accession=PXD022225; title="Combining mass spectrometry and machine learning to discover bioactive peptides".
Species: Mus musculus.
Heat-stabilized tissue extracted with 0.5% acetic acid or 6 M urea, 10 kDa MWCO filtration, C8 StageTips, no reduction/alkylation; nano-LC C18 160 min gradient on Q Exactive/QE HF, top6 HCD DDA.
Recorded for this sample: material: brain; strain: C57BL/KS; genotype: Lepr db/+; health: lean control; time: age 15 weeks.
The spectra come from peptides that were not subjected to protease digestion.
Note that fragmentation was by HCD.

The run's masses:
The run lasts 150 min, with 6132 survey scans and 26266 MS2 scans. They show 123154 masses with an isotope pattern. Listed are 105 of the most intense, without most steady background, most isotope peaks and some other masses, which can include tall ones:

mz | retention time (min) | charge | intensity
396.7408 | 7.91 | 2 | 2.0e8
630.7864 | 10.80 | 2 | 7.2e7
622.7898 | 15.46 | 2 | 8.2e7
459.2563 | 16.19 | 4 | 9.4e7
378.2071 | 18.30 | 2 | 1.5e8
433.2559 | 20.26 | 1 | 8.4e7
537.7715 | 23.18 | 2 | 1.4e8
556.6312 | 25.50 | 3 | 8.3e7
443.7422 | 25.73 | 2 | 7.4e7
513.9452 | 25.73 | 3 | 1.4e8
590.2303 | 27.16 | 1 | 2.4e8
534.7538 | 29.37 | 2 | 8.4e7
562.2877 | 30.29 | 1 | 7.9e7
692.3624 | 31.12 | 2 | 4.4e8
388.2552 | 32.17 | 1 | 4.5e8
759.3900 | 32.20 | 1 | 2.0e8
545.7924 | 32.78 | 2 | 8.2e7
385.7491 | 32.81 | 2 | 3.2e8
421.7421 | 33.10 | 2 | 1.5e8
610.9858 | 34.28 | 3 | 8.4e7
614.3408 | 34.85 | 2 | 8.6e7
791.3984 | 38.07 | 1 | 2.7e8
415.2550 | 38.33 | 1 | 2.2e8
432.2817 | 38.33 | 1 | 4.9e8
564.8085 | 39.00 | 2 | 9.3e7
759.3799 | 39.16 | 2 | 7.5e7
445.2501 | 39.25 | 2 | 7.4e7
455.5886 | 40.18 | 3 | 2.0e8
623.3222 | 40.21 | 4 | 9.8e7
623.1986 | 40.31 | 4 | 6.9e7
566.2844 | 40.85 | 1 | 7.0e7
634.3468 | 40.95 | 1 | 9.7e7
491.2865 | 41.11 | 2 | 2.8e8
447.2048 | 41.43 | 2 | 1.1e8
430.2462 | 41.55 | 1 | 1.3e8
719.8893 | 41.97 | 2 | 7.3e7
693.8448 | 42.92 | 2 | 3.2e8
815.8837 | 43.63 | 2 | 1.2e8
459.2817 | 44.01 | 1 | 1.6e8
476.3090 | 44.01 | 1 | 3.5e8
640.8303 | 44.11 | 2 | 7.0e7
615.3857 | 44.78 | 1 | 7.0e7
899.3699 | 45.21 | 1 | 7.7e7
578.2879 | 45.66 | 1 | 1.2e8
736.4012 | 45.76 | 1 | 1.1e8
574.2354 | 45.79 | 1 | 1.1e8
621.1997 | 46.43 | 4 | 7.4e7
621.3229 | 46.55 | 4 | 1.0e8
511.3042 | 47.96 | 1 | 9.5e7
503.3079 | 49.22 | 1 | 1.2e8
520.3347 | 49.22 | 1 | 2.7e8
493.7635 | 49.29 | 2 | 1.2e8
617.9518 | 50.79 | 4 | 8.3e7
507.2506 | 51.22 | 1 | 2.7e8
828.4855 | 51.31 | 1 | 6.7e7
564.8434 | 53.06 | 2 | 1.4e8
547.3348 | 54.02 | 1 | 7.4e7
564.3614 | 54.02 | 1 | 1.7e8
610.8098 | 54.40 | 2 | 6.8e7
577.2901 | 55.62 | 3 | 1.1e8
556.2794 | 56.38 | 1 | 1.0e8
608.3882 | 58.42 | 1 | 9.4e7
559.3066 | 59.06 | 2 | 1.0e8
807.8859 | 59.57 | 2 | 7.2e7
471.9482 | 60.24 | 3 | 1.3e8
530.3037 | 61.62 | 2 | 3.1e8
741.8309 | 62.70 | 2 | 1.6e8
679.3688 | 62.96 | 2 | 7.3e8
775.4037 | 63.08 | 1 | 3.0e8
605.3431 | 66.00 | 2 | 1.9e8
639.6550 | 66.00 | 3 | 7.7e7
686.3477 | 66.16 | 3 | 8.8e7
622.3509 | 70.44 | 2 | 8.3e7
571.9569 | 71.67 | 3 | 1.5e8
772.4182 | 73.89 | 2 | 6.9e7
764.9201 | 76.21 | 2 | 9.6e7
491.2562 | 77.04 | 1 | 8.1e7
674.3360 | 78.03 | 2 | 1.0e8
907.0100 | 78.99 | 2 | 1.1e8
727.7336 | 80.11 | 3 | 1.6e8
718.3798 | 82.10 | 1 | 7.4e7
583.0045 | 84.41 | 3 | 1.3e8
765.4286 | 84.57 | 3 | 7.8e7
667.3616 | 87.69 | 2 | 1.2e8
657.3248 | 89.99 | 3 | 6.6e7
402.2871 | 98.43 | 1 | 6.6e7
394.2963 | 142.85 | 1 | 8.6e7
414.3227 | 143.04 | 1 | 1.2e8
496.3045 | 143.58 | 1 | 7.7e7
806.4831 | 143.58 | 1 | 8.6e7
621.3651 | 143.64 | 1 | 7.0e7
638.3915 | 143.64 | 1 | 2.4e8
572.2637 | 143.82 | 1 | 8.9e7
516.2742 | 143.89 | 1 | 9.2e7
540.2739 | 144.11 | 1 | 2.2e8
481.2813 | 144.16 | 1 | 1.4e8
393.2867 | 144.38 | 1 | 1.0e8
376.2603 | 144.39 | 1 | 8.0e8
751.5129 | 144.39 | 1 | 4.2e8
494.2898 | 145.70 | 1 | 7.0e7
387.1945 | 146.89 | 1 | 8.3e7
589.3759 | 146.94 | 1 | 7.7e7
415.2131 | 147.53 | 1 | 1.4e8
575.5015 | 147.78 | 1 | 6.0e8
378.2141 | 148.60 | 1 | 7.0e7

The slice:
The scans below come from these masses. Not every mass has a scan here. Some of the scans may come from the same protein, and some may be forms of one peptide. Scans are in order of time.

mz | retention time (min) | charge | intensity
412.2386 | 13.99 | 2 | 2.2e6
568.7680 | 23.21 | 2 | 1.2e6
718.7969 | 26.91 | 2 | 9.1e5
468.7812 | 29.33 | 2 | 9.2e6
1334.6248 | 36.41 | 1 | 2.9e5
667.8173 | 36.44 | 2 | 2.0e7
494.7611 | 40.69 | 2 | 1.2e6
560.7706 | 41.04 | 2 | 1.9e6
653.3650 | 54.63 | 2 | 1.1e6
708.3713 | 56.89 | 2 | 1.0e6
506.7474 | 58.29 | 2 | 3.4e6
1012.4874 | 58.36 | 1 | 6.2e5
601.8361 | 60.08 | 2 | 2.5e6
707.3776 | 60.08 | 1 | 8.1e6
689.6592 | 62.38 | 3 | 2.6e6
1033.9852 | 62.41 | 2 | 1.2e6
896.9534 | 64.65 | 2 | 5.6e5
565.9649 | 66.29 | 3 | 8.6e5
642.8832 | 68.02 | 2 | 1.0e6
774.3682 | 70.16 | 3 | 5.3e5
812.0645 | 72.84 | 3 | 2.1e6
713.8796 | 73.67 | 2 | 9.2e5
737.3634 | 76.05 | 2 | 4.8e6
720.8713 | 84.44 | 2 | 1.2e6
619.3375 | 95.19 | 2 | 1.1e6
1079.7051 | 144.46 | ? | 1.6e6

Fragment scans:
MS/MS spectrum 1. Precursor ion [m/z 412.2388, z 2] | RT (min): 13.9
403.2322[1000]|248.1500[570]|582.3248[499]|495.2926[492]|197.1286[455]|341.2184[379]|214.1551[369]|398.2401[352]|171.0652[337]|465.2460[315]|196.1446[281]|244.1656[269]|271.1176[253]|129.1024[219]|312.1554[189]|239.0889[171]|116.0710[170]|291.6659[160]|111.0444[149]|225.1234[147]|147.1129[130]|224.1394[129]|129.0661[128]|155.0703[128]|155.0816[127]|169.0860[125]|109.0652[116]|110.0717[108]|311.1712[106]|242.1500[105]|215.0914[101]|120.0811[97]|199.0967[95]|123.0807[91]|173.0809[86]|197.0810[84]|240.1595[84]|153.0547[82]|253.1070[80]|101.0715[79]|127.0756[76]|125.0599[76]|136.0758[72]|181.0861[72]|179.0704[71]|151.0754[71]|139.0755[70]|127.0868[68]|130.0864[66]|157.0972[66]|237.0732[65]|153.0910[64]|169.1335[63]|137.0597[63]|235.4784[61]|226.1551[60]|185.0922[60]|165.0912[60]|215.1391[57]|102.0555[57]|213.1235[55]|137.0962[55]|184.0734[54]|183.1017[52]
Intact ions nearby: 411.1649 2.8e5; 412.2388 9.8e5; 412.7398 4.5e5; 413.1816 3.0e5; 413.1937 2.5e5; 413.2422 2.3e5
Peak labels: y1 +K 147.1129 | y2 +P 244.1656 | y3 +P 341.2184 | y4 +G 398.2401 | y5 +P 495.2926 | y5²⁺ 248.1500 | y6 +S 582.3248 | y6²⁺ 291.6659 | b2 +QI 242.1500 | y1-H2O 129.1024 | y1-NH3 130.0864 | y2-H2O 226.1551 | b2-H2O 224.1394 | b2-NH3 225.1234 | b3-H2O 311.1712 | b3-NH3 312.1554 | b5-H2O 465.2460 | a1 101.0715 | a2 214.1551 | p-H2O²⁺ 403.2322 | int(PG-CO) 127.0868 | int(PG) 155.0816 | int(SP-CO) 157.0972 | int(SP) 185.0922
Leading candidate: QISPGPPK
Confidence in the match: 99%
Protein: Rab11 family-interacting protein 5 (Rab11fip5, Q8R361)

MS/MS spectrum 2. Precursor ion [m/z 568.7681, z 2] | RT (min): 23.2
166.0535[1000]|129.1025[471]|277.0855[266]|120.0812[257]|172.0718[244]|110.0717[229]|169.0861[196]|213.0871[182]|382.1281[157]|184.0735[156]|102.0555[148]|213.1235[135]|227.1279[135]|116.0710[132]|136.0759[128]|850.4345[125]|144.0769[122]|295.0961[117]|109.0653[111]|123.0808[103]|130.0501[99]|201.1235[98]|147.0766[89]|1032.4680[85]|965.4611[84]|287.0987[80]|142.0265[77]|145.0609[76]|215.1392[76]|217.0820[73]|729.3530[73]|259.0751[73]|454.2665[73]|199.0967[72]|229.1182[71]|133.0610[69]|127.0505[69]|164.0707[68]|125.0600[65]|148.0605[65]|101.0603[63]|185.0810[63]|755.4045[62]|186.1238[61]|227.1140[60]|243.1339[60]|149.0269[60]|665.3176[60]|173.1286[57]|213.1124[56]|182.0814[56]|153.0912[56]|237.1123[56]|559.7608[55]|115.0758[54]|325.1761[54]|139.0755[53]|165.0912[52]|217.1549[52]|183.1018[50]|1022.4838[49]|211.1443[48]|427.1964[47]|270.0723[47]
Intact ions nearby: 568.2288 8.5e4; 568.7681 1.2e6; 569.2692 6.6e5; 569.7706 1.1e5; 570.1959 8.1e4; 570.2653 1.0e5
Peak labels: y1 +M[Oxidation] 166.0535 | y2 +E 295.0961 | y3 +S 382.1281 | y6 +LGL 665.3176 | y8 +GK 850.4345 | y9 +D 965.4611 | y10 +G 1022.4838 | b2 +NG 172.0718 | b3 +D 287.0987 | b8 755.4045 | y2-H2O 277.0855 | b3-NH3 270.0723 | a2 144.0769 | p-H2O²⁺ 559.7608 | imm(E) 102.0555
Leading candidate: NGDGKLGLSEM[Oxidation]
Confidence in the match: 99%
Protein: Calretinin (Calb2, Q08331)

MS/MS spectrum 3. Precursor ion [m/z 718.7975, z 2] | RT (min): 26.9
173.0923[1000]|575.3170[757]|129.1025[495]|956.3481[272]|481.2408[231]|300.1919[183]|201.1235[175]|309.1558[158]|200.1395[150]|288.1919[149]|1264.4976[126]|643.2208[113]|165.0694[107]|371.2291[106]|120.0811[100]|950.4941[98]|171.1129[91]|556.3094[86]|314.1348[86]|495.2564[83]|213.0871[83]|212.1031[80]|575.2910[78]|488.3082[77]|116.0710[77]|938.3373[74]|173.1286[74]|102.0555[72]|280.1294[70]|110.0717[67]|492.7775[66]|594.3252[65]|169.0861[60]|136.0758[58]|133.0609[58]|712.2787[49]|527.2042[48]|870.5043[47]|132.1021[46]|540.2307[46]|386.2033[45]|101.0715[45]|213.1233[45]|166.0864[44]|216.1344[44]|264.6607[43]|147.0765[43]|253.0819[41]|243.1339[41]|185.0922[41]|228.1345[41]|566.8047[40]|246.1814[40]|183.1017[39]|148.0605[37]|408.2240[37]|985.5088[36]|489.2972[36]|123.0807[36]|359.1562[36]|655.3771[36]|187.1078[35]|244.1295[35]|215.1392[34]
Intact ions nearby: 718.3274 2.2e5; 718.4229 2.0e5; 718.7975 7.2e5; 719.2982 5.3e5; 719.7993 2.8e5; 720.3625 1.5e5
Peak labels: y2 +PG 173.0923 | y5 +PPN 481.2408 | b2 +PD 213.0871 | b3 +T 314.1348 | b5 +PE 540.2307 | b7 +GD 712.2787 | b9 +ED 956.3481 | b12 +PPN 1264.4976 | b9-H2O 938.3373 | a2 185.0922 | int(PPN) 309.1558 | int(PEGDED) 643.2208 | imm(E) 102.0555
Leading candidate: PDTPEGDEDPPNPG
Confidence in the match: 90%
Protein: DNL-type zinc finger protein (Dnlz, Q9D113)

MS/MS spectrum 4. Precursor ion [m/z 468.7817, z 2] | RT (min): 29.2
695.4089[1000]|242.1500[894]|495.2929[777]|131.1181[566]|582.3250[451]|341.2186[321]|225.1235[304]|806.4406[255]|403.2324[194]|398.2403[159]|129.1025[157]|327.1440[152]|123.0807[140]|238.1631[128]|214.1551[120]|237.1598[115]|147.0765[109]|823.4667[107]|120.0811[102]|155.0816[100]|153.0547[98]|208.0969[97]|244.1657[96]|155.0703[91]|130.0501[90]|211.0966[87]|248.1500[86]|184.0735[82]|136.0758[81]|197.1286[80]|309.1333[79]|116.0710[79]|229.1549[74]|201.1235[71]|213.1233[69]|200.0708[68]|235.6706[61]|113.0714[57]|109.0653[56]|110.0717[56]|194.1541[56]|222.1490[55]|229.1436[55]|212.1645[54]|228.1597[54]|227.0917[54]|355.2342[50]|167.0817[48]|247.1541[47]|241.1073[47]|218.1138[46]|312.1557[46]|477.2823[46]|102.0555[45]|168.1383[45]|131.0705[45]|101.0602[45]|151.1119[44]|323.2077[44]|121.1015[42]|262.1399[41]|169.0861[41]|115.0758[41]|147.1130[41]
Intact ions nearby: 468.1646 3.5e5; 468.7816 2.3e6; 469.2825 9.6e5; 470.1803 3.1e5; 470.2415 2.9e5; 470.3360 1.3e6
Against scan 1, the neutral mass is about 113.09 Da heavier. Recurring here: scan 1's y1, y2, y3, y4, y5, y5²⁺ and y6. Moved by the same mass: scan 1's b2 to 355.2342 (b3 here).
Peak labels: y1 +K 147.1130 | y2 +P 244.1657 | y3 +P 341.2186 | y4 +G 398.2403 | y5 +P 495.2929 | y5²⁺ 248.1500 | y6 +S 582.3250 | y7 +I 695.4089 | y8 +Q 823.4667 | b2 +LQ 242.1500 | b3 +I 355.2342 | y1-H2O 129.1025 | y3-H2O 323.2077 | y8-NH3 806.4406 | y8-H2O²⁺ 403.2324 | b2-NH3 225.1235 | a2 214.1551 | int(PG) 155.0816 | int(IS) 201.1235
Leading candidate: LQISPGPPK
Confidence in the match: 99%
Protein: Rab11 family-interacting protein 5 (Rab11fip5, Q8R361)

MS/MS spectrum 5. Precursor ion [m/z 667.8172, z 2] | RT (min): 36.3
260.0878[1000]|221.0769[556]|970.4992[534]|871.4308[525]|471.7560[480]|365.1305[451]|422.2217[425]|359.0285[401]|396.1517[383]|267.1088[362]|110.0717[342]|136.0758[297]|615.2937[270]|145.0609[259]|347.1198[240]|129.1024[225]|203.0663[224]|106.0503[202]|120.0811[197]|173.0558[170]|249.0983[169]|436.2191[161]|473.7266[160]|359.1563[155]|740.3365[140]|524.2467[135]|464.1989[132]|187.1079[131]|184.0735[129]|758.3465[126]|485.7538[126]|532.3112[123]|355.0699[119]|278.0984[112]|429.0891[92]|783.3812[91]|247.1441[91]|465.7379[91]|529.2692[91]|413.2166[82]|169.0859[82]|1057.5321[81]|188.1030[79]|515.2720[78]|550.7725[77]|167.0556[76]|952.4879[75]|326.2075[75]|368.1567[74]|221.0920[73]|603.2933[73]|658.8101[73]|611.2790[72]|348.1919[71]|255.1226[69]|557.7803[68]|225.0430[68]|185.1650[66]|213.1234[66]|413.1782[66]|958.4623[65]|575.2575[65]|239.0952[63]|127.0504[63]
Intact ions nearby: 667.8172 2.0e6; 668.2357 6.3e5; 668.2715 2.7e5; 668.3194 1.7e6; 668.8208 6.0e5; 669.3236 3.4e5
Peak labels: y1 +S 106.0503 | y2 +D 221.0769 | y3 +G 278.0984 | y4 +S 365.1305 | y5 +V 464.1989 | y11²⁺ 603.2933 | b2 +[Acetyl]-SH 267.1088 | b3 +E 396.1517 | b4 +K 524.2467 | b5 +S 611.2790 | b6 +F 758.3465 | b7 +L 871.4308 | b7²⁺ 436.2191 | b8 +V 970.4992 | b8²⁺ 485.7538 | b9 +S 1057.5321 | b9²⁺ 529.2692 | b10²⁺ +G 557.7803 | b11²⁺ +D 615.2937 | y2-H2O 203.0663 | y3-H2O 260.0878 | y4-H2O 347.1198 | b2-H2O 249.0983 | b6-H2O 740.3365 | b8-H2O 952.4879 | a3 368.1567 | p-H2O²⁺ 658.8101 | int(SG-H2O) 127.0504 | int(SG) 145.0609 | int(GD) 173.0558 | int(VS) 187.1079 | int(SFL) 348.1919 | int(VSGD) 359.1563 | imm(H) 110.0717 | imm(F) 120.0811
Leading candidate: [Acetyl]-SHEKSFLVSGDS
Confidence in the match: 99%
Protein: Protein lifeguard 1 (Grina, Q9ESF4)

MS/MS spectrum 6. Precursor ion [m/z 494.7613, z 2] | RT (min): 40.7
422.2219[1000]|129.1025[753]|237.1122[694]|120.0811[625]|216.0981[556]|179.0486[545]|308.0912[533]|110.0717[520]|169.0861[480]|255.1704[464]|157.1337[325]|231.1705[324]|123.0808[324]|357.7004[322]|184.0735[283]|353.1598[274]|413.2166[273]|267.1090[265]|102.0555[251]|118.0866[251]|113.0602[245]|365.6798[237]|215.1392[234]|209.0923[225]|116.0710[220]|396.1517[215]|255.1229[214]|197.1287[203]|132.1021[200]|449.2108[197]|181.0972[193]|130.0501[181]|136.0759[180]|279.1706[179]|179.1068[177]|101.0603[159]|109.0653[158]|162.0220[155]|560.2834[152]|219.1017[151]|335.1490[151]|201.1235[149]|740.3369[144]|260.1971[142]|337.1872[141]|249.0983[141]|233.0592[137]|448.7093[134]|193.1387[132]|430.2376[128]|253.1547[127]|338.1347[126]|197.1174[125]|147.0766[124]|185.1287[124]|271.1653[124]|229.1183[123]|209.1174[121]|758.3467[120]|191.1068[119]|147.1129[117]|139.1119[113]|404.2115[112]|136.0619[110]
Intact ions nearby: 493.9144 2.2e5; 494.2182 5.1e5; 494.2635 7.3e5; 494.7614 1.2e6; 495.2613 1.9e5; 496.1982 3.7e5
Relative to scan 5, this peptide measures about 346.11 Da lighter. The peaks in common include scan 5's b2, b3 and b6. Shifted by that mass, divided by the ion's charge: scan 5's y5 to 118.0866 (y1 here), y11²⁺ to 430.2376 (y7²⁺ here).
Peak labels: y1 +V 118.0866 | y2 +L 231.1705 | y7²⁺ 430.2376 | b1 +[Acetyl]-S 130.0501 | b2 +H 267.1090 | b3 +E 396.1517 | b6 +KSF 758.3467 | b2-H2O 249.0983 | b6-H2O 740.3369 | a1 102.0555 | imm(H) 110.0717 | imm(F) 120.0811
Leading candidate: [Acetyl]-SHEKSFLV
Confidence in the match: 98%
Protein: Protein lifeguard 1 (Grina, Q9ESF4)

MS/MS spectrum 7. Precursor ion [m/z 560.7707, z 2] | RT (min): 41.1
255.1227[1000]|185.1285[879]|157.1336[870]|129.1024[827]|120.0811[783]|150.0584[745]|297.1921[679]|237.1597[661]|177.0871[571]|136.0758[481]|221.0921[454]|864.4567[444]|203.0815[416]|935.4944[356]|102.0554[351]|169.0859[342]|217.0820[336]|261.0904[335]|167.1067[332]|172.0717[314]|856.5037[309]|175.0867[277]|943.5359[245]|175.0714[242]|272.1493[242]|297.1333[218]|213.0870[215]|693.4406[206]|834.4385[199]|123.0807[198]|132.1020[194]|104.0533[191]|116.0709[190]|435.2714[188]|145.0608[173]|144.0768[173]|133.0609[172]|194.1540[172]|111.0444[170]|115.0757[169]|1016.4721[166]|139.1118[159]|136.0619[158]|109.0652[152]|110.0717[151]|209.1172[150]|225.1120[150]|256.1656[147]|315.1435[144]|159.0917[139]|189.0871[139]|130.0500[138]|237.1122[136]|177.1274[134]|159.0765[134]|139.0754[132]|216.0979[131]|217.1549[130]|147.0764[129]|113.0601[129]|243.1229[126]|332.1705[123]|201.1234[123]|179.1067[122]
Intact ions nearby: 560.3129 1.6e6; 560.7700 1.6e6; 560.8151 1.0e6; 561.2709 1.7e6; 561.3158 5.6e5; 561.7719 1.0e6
Against scan 2, the neutral mass is about 15.99 Da lighter. Shared peaks include scan 2's b2. Moved by the same mass: scan 2's y1 to 150.0584, y8 to 834.4385.
Peak labels: y1 +M 150.0584 | y8 834.4385 | b2 +NG 172.0717 | y2-H2O 261.0904 | a2 144.0768 | imm(E) 102.0554 | imm(M) 104.0533
Leading candidate: NGDGKLGLSEM
Confidence in the match: 90%
Protein: Calretinin (Calb2, Q08331)

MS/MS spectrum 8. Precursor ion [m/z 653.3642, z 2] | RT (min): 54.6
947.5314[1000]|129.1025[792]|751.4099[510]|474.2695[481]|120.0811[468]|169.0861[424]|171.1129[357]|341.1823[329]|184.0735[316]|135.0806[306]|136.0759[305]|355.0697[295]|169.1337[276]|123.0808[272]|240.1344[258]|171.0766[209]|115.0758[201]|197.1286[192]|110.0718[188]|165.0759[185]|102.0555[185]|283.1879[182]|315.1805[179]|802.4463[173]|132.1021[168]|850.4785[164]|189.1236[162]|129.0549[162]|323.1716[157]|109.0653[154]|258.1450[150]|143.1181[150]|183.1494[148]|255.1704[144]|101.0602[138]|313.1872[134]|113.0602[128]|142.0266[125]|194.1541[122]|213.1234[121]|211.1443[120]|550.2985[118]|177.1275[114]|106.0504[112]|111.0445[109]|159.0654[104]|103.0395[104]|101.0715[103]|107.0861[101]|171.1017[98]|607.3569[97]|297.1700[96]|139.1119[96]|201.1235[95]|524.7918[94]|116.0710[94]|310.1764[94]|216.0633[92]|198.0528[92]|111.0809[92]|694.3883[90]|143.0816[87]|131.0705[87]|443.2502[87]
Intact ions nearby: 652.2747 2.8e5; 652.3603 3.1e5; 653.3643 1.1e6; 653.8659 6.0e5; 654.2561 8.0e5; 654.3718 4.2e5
Peak labels: y1 +L 132.1021 | y5 607.3569 | y6 +S 694.3883 | y7 +G 751.4099 | y8 +V 850.4785 | y9 +P 947.5314 | y9²⁺ 474.2695 | y10²⁺ +T 524.7918 | b2 +LG 171.1129 | b3 +S 258.1450 | b3-H2O 240.1344 | b4-H2O 341.1823 | a2 143.1181 | imm(Y) 136.0759
Leading candidate: LGSTPVGSGVYRL
Confidence in the match: 99%
Protein: Splicing factor 1 (Sf1, Q64213)

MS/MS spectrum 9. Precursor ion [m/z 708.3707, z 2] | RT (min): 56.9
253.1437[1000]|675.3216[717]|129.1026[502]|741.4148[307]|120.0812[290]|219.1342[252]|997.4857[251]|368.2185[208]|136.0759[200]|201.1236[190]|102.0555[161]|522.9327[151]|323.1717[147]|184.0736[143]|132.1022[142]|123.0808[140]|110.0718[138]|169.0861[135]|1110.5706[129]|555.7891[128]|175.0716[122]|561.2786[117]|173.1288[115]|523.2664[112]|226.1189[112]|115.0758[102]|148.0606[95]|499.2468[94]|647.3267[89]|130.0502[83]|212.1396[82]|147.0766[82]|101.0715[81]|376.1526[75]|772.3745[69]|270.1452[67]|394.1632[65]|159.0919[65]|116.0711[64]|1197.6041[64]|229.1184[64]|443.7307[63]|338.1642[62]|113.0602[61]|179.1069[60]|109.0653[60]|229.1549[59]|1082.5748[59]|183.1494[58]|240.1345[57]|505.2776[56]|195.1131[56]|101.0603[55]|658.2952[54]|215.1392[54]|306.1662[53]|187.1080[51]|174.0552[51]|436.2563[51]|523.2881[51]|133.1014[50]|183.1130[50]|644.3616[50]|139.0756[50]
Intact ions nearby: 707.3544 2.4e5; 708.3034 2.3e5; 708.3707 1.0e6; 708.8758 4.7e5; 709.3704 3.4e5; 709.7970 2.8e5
Peak labels: y1 +L 132.1022 | y2 +S 219.1342 | y3 +S 306.1662 | y6 +PQL 644.3616 | y7 +P 741.4148 | b4 561.2786 | b5 +N 675.3216 | b6 +P 772.3745 | b8 +PQ 997.4857 | b8²⁺ 499.2468 | b9 +L 1110.5706 | b9²⁺ 555.7891 | b10 +S 1197.6041 | y2-H2O 201.1236 | b5-NH3 658.2952 | a5 647.3267 | a9 1082.5748 | int(PPQ) 323.1717 | int(PPQL) 436.2563 | int(PPQLS) 523.2881 | imm(Q) 101.0715 | imm(E) 102.0555 | imm(F) 120.0812
Leading candidate: REFQNPPQLSSL
Confidence in the match: 99%
Protein: Autophagy-related protein 13 (Atg13, Q91YI1)

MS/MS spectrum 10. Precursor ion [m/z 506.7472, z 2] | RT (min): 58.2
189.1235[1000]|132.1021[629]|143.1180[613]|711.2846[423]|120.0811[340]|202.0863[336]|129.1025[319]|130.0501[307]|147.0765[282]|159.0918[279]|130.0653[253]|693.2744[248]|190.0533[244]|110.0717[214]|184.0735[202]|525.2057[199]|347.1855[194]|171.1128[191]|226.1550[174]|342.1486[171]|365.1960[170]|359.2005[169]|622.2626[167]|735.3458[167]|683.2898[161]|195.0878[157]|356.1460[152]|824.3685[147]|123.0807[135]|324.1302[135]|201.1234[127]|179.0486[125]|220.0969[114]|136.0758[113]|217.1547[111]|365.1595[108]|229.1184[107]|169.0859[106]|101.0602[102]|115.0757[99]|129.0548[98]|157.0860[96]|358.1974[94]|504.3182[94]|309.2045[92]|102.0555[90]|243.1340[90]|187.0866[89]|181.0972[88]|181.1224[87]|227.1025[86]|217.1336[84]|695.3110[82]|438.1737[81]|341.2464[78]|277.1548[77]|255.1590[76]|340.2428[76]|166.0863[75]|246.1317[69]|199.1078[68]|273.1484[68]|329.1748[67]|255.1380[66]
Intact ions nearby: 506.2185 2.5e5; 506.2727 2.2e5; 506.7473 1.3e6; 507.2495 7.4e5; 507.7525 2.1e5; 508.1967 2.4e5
Peak labels: y1 +L 132.1021 | y2 +G 189.1235 | b2 +GH 195.0878 | b3 +E 324.1302 | b4 +N 438.1737 | b5 +S 525.2057 | b6 +W 711.2846 | b6²⁺ 356.1460 | b7 +I 824.3685 | y2-H2O 171.1128 | b6-H2O 693.2744 | a6 683.2898 | imm(E) 102.0555 | imm(H) 110.0717 | imm(W) 159.0918
Leading candidate: GHENSWIGL
Confidence in the match: 99%
Protein: Neurocan core protein (Ncan, P55066)

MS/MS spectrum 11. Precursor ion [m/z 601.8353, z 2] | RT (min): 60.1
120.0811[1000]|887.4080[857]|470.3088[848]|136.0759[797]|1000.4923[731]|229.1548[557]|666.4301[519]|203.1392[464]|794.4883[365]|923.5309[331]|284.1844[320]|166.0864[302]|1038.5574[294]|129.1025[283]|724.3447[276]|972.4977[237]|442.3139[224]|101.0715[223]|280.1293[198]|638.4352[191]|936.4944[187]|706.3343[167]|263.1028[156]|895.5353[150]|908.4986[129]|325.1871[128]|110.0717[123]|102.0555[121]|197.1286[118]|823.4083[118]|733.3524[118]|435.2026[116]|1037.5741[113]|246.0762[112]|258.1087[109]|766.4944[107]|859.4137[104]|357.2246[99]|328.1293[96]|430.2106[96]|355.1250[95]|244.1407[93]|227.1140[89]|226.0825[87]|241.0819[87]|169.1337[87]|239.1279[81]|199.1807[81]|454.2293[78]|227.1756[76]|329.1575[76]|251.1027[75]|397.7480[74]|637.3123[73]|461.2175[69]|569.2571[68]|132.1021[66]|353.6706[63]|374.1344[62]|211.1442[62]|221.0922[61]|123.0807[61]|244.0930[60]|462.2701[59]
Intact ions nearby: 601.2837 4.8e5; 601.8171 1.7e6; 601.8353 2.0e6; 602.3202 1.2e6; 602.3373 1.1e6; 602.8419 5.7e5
Peak labels: y1 +F 166.0864 | y2 +N 280.1293 | y6 733.3524 | b2 +SR 244.1407 | b3 +L 357.2246 | b4 +L 470.3088 | b5²⁺ +P 284.1844 | b6 +V 666.4301 | b7 +Q 794.4883 | b7²⁺ 397.7480 | b8 +E 923.5309 | b8²⁺ 462.2701 | b9 +N 1037.5741 | y2-NH3 263.1028 | b2-NH3 227.1140 | a4 442.3139 | a6 638.4352 | a7 766.4944 | a8 895.5353 | int(PVQ) 325.1871 | int(PVQE) 454.2293 | imm(Q) 101.0715 | imm(E) 102.0555 | imm(F) 120.0811
Leading candidate: SRLLPVQENF
Confidence in the match: 99%
Protein: Calretinin (Calb2, Q08331)

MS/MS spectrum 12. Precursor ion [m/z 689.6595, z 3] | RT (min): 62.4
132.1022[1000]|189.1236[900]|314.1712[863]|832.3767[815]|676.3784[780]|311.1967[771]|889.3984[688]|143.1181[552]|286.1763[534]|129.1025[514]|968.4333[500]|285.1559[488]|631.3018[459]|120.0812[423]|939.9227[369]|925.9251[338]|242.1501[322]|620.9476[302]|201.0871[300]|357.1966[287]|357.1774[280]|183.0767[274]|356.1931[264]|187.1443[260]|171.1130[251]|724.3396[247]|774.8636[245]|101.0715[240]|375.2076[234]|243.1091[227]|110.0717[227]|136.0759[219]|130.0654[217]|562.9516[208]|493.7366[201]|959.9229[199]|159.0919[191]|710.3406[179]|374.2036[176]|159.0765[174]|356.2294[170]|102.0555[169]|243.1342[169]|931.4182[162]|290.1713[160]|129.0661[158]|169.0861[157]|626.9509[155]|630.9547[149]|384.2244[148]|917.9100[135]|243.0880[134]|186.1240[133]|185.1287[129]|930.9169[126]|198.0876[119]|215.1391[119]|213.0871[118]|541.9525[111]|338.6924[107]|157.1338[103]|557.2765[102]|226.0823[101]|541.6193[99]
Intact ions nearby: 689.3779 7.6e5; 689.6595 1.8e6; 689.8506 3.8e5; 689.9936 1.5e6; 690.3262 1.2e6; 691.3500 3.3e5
Peak labels: y1 +L 132.1022 | y2 +G 189.1236 | y3 +T 290.1713 | b8²⁺ 493.7366 | b10²⁺ +FQ 631.3018 | b11²⁺ +W 724.3396 | b12²⁺ +T 774.8636 | b13²⁺ +D 832.3767 | b14²⁺ +N 889.3984 | b15²⁺ +T 939.9227 | b16²⁺ +G 968.4333 | y2-H2O 171.1130 | b15-H2O²⁺ 930.9169 | b15-NH3²⁺ 931.4182 | b16-NH3²⁺ 959.9229 | imm(Q) 101.0715 | imm(E) 102.0555 | imm(F) 120.0812 | imm(W) 159.0919
Leading candidate: NDRTVERDFQWTDNTGL
Confidence in the match: 99%
Protein: Neurocan core protein (Ncan, P55066)

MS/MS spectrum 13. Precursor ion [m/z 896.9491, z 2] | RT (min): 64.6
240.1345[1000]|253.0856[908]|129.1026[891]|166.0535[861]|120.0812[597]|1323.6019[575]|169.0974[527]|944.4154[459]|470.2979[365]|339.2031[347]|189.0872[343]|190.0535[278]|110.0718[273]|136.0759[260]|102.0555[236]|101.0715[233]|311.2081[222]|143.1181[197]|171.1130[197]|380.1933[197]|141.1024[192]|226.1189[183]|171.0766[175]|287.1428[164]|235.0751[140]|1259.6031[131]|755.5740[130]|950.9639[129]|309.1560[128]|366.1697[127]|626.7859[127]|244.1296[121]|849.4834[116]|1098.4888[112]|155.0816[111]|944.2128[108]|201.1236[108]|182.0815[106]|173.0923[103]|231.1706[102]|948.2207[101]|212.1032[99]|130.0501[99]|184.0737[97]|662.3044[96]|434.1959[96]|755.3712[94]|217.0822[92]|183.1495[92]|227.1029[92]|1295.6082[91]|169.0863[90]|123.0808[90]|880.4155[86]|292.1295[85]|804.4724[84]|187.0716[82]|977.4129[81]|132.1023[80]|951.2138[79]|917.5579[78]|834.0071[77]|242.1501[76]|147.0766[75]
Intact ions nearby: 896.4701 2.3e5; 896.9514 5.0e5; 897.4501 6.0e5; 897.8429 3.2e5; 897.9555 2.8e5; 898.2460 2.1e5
Peak labels: y1 +L 132.1023 | y2 +V 231.1706 | y5 +PAA 470.2979 | y10 849.4834 | b1 +[Acetyl]-M[Oxidation] 190.0535 | b8 944.4154 | b10 +PG 1098.4888 | b12²⁺ +PG 626.7859 | b13 +A 1323.6019 | b13²⁺ 662.3044 | b8-CH4SO 880.4155 | b13-CH4SO 1259.6031 | a13 1295.6082 | imm(E) 102.0555
Leading candidate: [Acetyl]-M[Oxidation]ESGPRVEPGPGAPAAVL
Confidence in the match: 90%
Protein: MAP7 domain-containing protein 1 (Map7d1, A2AJI0)

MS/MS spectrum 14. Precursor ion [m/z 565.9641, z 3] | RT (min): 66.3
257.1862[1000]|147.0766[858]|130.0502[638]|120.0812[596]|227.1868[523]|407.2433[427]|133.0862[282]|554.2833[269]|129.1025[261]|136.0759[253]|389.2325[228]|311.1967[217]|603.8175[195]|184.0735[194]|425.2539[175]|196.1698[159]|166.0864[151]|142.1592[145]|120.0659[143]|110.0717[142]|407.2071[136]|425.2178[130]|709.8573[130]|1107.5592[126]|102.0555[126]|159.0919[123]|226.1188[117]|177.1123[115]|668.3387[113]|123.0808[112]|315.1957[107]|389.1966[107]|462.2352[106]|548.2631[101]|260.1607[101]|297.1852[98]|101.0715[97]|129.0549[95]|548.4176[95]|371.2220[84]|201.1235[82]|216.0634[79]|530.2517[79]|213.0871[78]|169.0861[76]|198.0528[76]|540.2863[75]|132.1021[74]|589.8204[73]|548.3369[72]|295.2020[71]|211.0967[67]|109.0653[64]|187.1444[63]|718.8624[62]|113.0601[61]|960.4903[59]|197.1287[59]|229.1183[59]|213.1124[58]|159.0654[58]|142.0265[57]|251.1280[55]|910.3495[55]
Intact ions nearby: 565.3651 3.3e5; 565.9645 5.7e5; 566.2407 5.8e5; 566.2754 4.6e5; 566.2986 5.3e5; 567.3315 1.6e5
Peak labels: y1 +Q 147.0766 | y2 +L 260.1607 | b8 960.4903 | b9 +F 1107.5592 | b9²⁺ 554.2833 | b10²⁺ +V 603.8175 | b11²⁺ +E 668.3387 | b12²⁺ +T 718.8624 | y1-NH3 130.0502 | b2-NH3 226.1188 | b12-H2O²⁺ 709.8573 | imm(Q) 101.0715 | imm(E) 102.0555 | imm(F) 120.0812
Leading candidate: KNVREFDAFVETLQ
Confidence in the match: 90%
Protein: Autophagy-related protein 13 (Atg13, Q91YI1)

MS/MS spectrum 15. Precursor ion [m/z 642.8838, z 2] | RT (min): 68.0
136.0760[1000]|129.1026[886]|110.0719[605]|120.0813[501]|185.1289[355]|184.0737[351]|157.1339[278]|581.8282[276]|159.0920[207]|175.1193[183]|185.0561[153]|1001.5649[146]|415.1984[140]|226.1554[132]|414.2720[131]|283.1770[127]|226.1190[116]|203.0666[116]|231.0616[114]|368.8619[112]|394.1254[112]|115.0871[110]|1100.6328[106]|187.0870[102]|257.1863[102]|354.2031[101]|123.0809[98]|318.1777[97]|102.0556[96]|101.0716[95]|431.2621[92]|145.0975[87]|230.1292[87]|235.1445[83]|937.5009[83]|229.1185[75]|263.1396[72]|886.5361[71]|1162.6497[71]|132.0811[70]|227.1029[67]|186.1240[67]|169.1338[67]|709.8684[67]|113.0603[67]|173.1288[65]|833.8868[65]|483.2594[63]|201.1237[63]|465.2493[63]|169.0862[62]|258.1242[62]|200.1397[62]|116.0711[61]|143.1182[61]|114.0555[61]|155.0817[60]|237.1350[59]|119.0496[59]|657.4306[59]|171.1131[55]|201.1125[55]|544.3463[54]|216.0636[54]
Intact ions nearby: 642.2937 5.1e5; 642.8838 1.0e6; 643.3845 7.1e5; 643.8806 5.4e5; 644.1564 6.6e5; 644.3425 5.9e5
Peak labels: y3 +GNK 318.1777 | y4 +L 431.2621 | y5 +L 544.3463 | y6 +L 657.4306 | y8 +TQ 886.5361 | y9 +D 1001.5649 | y10 +V 1100.6328 | b2 +LA 185.1289 | y1-H2O 129.1026 | a2 157.1339 | imm(Q) 101.0716
Leading candidate: LAVDTQLLLGNK
Confidence in the match: 90%
Protein: Protein lifeguard 1 (Grina, Q9ESF4)

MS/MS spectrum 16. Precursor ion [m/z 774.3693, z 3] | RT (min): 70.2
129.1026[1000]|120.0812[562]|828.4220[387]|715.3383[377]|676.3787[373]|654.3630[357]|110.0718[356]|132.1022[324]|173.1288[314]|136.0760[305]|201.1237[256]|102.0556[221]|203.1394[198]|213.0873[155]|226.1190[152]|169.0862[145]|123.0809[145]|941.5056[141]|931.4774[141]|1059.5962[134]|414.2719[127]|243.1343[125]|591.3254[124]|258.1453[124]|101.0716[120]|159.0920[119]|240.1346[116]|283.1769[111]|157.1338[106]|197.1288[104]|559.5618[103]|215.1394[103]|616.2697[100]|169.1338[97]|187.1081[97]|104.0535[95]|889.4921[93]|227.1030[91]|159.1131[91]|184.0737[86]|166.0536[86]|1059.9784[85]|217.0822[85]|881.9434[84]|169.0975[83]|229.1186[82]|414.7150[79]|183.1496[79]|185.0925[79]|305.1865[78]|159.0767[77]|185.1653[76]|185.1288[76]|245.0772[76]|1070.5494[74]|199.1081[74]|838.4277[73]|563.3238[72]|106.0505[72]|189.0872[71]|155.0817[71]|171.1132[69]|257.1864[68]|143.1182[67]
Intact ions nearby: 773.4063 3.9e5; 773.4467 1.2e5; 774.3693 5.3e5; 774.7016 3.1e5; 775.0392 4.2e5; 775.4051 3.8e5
Peak labels: y1 +I 132.1022 | y2 +A 203.1394 | b6 616.2697 | b7 +V 715.3383 | b8 +I 828.4220 | b8²⁺ 414.7150 | b9 +L 941.5056 | b10 +E 1070.5494 | b19²⁺ 1059.9784 | y2-H2O 185.1288 | imm(E) 102.0556 | imm(M) 104.0535
Leading candidate: RDESAGVILEDEEM[Oxidation]DGDKLAI
Confidence in the match: 90%
Protein: Protein phosphatase 1 regulatory subunit 17 (Ppp1r17, Q9Z2E4)

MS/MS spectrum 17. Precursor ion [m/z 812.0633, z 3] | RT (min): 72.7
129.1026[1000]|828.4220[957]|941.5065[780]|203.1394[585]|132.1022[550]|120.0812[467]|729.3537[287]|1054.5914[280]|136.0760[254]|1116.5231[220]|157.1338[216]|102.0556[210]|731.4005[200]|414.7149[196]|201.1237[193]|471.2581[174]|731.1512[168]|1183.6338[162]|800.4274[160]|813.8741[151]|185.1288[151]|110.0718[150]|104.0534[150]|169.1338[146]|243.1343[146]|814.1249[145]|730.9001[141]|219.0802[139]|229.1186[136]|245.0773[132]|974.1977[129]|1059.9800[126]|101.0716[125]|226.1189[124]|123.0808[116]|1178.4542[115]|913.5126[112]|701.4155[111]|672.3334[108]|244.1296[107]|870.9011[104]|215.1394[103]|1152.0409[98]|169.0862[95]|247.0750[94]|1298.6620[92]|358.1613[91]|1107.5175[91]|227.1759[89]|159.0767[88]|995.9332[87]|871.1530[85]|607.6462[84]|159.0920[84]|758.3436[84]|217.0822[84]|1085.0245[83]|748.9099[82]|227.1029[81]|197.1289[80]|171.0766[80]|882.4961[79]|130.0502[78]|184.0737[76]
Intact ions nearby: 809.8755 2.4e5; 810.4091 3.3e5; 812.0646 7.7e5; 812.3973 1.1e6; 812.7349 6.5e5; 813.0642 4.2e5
Compared with scan 16, this peptide measures about 113.08 Da heavier. Shared peaks include that scan's y1 and y2. Moved by the same mass, divided by the ion's charge: scan 16's b6 to 729.3537 (b7 here), b7 to 828.4220 (b8 here), b8 to 941.5065 (b9 here), b8²⁺ to 471.2581 (b9²⁺ here), b9 to 1054.5914 (b10 here).
Peak labels: y1 +I 132.1022 | y2 +A 203.1394 | y7 731.4005 | b6 672.3334 | b7 +G 729.3537 | b8 +V 828.4220 | b8²⁺ 414.7149 | b9 +I 941.5065 | b9²⁺ 471.2581 | b10 +L 1054.5914 | b11 +E 1183.6338 | b12 +D 1298.6620 | b18²⁺ 995.9332 | b19²⁺ +K 1059.9800 | b20²⁺ +L 1116.5231 | b21²⁺ +A 1152.0409 | y2-H2O 185.1288 | b20-H2O²⁺ 1107.5175 | a8 800.4274 | a9 913.5126 | int(SA) 159.0767 | int(LE-CO) 215.1394 | int(ES) 217.0822 | int(IL) 227.1759 | int(LE) 243.1343 | int(DK) 244.1296 | int(DE) 245.0773 | int(LED) 358.1613 | imm(E) 102.0556 | imm(M) 104.0534
Leading candidate: LRDESAGVILEDEEM[Oxidation]DGDKLAI
Confidence in the match: 99%
Protein: Protein phosphatase 1 regulatory subunit 17 (Ppp1r17, Q9Z2E4)

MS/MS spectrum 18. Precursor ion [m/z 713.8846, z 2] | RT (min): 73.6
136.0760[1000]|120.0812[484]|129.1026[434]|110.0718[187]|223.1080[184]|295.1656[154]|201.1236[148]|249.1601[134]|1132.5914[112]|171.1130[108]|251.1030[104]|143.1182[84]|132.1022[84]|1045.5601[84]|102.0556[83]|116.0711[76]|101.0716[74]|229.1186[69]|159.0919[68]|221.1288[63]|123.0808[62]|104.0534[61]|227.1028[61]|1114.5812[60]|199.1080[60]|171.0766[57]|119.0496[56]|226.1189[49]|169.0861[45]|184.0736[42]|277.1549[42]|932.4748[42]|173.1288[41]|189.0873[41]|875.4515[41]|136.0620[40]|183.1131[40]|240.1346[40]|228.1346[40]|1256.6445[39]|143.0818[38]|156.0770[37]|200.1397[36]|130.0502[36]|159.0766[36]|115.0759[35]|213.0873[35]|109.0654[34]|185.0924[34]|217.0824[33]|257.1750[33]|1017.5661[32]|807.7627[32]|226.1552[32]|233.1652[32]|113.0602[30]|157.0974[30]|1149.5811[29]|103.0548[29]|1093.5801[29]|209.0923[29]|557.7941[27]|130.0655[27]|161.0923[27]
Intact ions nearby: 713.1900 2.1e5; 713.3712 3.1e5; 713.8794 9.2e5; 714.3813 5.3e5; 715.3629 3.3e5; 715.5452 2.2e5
Peak labels: y1 +I 132.1022 | y2 +Y 295.1656 | y9 1093.5801 | y10 +Y 1256.6445 | b2 +VA 171.1130 | b7 875.4515 | b8 +G 932.4748 | b9 +L 1045.5601 | b10 +S 1132.5914 | y2-H2O 277.1549 | b10-H2O 1114.5812 | b10-H2O²⁺ 557.7941 | a2 143.1182 | a9 1017.5661 | imm(Q) 101.0716 | imm(Y) 136.0760 | imm(W) 159.0919
Leading candidate: VAYWRQAGLSYI
Confidence in the match: 99%
Protein: ATP synthase F(1) complex subunit epsilon, mitochondrial (Atp5f1e, P56382)

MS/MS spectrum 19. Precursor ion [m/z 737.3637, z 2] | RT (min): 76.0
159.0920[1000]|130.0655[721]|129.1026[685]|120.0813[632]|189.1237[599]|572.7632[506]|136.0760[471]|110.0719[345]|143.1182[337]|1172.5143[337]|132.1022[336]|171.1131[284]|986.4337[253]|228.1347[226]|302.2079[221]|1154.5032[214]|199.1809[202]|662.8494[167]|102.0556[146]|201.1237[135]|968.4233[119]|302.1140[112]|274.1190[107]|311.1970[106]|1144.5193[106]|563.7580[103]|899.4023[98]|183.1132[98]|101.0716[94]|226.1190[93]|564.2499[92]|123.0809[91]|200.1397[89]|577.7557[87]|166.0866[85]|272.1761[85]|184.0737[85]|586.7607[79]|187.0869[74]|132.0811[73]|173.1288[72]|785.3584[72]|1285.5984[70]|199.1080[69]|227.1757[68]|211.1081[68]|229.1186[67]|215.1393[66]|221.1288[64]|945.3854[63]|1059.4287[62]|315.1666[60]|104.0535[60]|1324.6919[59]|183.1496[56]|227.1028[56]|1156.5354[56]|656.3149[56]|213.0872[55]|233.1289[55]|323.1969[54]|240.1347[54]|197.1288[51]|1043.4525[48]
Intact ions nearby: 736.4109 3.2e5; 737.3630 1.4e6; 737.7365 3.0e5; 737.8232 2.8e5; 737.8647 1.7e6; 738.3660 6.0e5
Compared with scan 10, the neutral mass is about 461.23 Da heavier. The peaks in common include that scan's y1 and y2. Moved by the same mass: scan 10's b2 to 656.3149 (b6 here), b3 to 785.3584 (b7 here), b4 to 899.4023 (b8 here), b5 to 986.4337 (b9 here), b6 to 1172.5143 (b10 here).
Peak labels: y1 +L 132.1022 | y2 +G 189.1237 | y3 +I 302.2079 | b2 +IN 228.1347 | b3 +S 315.1666 | b6 +FGH 656.3149 | b7 +E 785.3584 | b8 +N 899.4023 | b9 +S 986.4337 | b10 +W 1172.5143 | b10²⁺ 586.7607 | b11 +I 1285.5984 | y2-H2O 171.1131 | b2-NH3 211.1081 | b9-H2O 968.4233 | b10-H2O 1154.5032 | b10-H2O²⁺ 577.7557 | a2 200.1397 | a10 1144.5193 | int(SW) 274.1190 | imm(E) 102.0556 | imm(H) 110.0719 | imm(F) 120.0813 | imm(W) 159.0920
Leading candidate: INSFGHENSWIGL
Confidence in the match: 99%
Protein: Neurocan core protein (Ncan, P55066)

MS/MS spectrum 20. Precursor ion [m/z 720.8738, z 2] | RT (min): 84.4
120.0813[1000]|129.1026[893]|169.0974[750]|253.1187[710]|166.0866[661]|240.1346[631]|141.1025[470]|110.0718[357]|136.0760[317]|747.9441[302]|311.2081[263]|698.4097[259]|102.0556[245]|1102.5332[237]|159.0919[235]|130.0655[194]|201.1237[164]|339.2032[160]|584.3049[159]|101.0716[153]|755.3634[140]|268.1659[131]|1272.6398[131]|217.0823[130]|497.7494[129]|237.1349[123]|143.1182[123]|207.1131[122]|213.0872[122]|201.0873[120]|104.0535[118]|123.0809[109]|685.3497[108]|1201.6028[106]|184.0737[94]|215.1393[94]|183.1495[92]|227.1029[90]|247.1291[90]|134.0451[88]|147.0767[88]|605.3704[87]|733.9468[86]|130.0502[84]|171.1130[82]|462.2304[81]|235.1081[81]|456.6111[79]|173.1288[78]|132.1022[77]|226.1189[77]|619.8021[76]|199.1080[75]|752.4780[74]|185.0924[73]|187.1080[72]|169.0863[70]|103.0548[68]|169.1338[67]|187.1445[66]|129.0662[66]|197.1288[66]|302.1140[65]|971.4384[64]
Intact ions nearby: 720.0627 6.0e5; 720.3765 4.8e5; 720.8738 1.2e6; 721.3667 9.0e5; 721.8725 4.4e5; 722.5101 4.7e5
Peak labels: y1 +L 132.1022 | y2 +D 247.1291 | y5 +HVT 584.3049 | y9 1102.5332 | y10 +V 1201.6028 | y11 +A 1272.6398 | y12²⁺ +P 685.3497 | b2 +AP 169.0974 | b3 +A 240.1346 | b4 +V 339.2032 | b9²⁺ 497.7494 | a2 141.1025 | a4 311.2081 | int(PAV) 268.1659 | imm(Q) 101.0716 | imm(H) 110.0718 | imm(F) 120.0813 | imm(W) 159.0919
Leading candidate: APAVGQFWHVTDL
Confidence in the match: 99%
Protein: Cyclic GMP-AMP phosphodiesterase SMPDL3A (Smpdl3a, P70158)

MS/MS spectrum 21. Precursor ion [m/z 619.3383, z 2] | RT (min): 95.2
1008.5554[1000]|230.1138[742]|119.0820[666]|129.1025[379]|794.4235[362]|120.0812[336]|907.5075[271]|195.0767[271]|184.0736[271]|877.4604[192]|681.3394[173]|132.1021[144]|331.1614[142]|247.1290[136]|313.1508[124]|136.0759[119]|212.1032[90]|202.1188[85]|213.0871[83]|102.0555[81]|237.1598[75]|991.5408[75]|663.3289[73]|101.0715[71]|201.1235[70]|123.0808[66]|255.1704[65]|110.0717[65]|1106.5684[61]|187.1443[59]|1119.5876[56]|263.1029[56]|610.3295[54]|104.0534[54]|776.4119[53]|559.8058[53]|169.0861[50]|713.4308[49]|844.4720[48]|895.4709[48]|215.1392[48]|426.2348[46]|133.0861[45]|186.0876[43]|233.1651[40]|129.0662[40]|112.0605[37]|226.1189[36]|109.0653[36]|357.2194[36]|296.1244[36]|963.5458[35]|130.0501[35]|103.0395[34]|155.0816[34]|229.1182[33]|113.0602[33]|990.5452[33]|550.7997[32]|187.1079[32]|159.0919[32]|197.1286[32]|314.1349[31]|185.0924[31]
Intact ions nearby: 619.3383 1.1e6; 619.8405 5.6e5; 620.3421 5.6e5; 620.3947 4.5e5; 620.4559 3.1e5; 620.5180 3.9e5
Peak labels: y1 +L 132.1021 | y2 +D 247.1290 | y5 +RMF 681.3394 | y6 +L 794.4235 | y7 +I 907.5075 | y8 +T 1008.5554 | b2 +TQ 230.1138 | b3 +T 331.1614 | b6 +ILR 713.4308 | b6²⁺ 357.2194 | b7 +M 844.4720 | b8 +F 991.5408 | b9 +D 1106.5684 | y2-H2O 229.1182 | y5-H2O 663.3289 | y6-H2O 776.4119 | y8-H2O 990.5452 | y9-NH3 1119.5876 | y9-H2O²⁺ 559.8058 | b2-H2O 212.1032 | b2-NH3 213.0871 | b3-H2O 313.1508 | b3-NH3 314.1349 | b4-H2O 426.2348 | a2 202.1188 | a8 963.5458 | p-H2O²⁺ 610.3295 | int(TI-CO) 187.1443 | int(TI-H2O) 197.1286 | int(TI) 215.1392 | int(FD) 263.1029 | imm(Q) 101.0715 | imm(M) 104.0534 | imm(F) 120.0812
Leading candidate: TQTILRMFDL
Confidence in the match: 99%
Protein: Calretinin (Calb2, Q08331)

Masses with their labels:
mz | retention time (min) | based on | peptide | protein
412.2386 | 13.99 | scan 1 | QISPGPPK | Rab11fip5
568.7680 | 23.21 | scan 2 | NGDGKLGLSEM[Oxidation] | Calb2
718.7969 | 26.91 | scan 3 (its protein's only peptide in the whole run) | PDTPEGDEDPPNPG | Dnlz (rests on one peptide)
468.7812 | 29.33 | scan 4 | LQISPGPPK | Rab11fip5
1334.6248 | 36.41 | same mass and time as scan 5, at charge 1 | [Acetyl]-SHEKSFLVSGDS | Grina
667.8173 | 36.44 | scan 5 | [Acetyl]-SHEKSFLVSGDS | Grina
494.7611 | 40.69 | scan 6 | [Acetyl]-SHEKSFLV | Grina
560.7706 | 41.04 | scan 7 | NGDGKLGLSEM | Calb2
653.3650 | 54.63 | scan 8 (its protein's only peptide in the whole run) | LGSTPVGSGVYRL | Sf1 (rests on one peptide)
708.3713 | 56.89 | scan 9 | REFQNPPQLSSL | Atg13
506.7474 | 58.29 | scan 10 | GHENSWIGL | Ncan
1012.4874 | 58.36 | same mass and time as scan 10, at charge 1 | GHENSWIGL | Ncan
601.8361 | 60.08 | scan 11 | SRLLPVQENF | Calb2
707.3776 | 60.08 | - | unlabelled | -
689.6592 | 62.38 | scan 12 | NDRTVERDFQWTDNTGL | Ncan
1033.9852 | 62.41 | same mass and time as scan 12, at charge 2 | NDRTVERDFQWTDNTGL | Ncan
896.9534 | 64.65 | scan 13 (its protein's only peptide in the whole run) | [Acetyl]-M[Oxidation]ESGPRVEPGPGAPAAVL | Map7d1 (rests on one peptide)
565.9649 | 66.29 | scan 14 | KNVREFDAFVETLQ | Atg13
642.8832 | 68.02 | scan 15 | LAVDTQLLLGNK | Grina
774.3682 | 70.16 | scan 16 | RDESAGVILEDEEM[Oxidation]DGDKLAI | Ppp1r17
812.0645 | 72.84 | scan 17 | LRDESAGVILEDEEM[Oxidation]DGDKLAI | Ppp1r17
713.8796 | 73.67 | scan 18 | VAYWRQAGLSYI | Atp5f1e
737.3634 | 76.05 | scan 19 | INSFGHENSWIGL | Ncan
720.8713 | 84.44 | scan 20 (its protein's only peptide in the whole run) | APAVGQFWHVTDL | Smpdl3a (rests on one peptide)
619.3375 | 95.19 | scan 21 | TQTILRMFDL | Calb2
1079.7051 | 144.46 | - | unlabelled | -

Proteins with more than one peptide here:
- Scans 1 and 4: 2 peptides of Rab11 family-interacting protein 5 (Rab11fip5, Q8R361). These scans cover residues 637-645 of its 645 residues.
- Scans 2, 7, 11 and 21: 3 peptides of Calretinin (Calb2, Q08331). These scans cover residues 156-186 of its 271 residues.
- Scans 5, 6 and 15: 3 peptides of Protein lifeguard 1 (Grina, Q9ESF4). These scans cover residues 2-13 and 298-309 of its 345 residues.
- Scans 9 and 14: 2 peptides of Autophagy-related protein 13 (Atg13, Q91YI1). These scans cover residues 467-478 and 503-516 of its 516 residues.
- Scans 10, 12 and 19: 3 peptides of Neurocan core protein (Ncan, P55066). These scans cover residues 1087-1116 of its 1268 residues.
- Scans 16 and 17: 2 peptides of Protein phosphatase 1 regulatory subunit 17 (Ppp1r17, Q9Z2E4). These scans cover residues 138-159 of its 159 residues.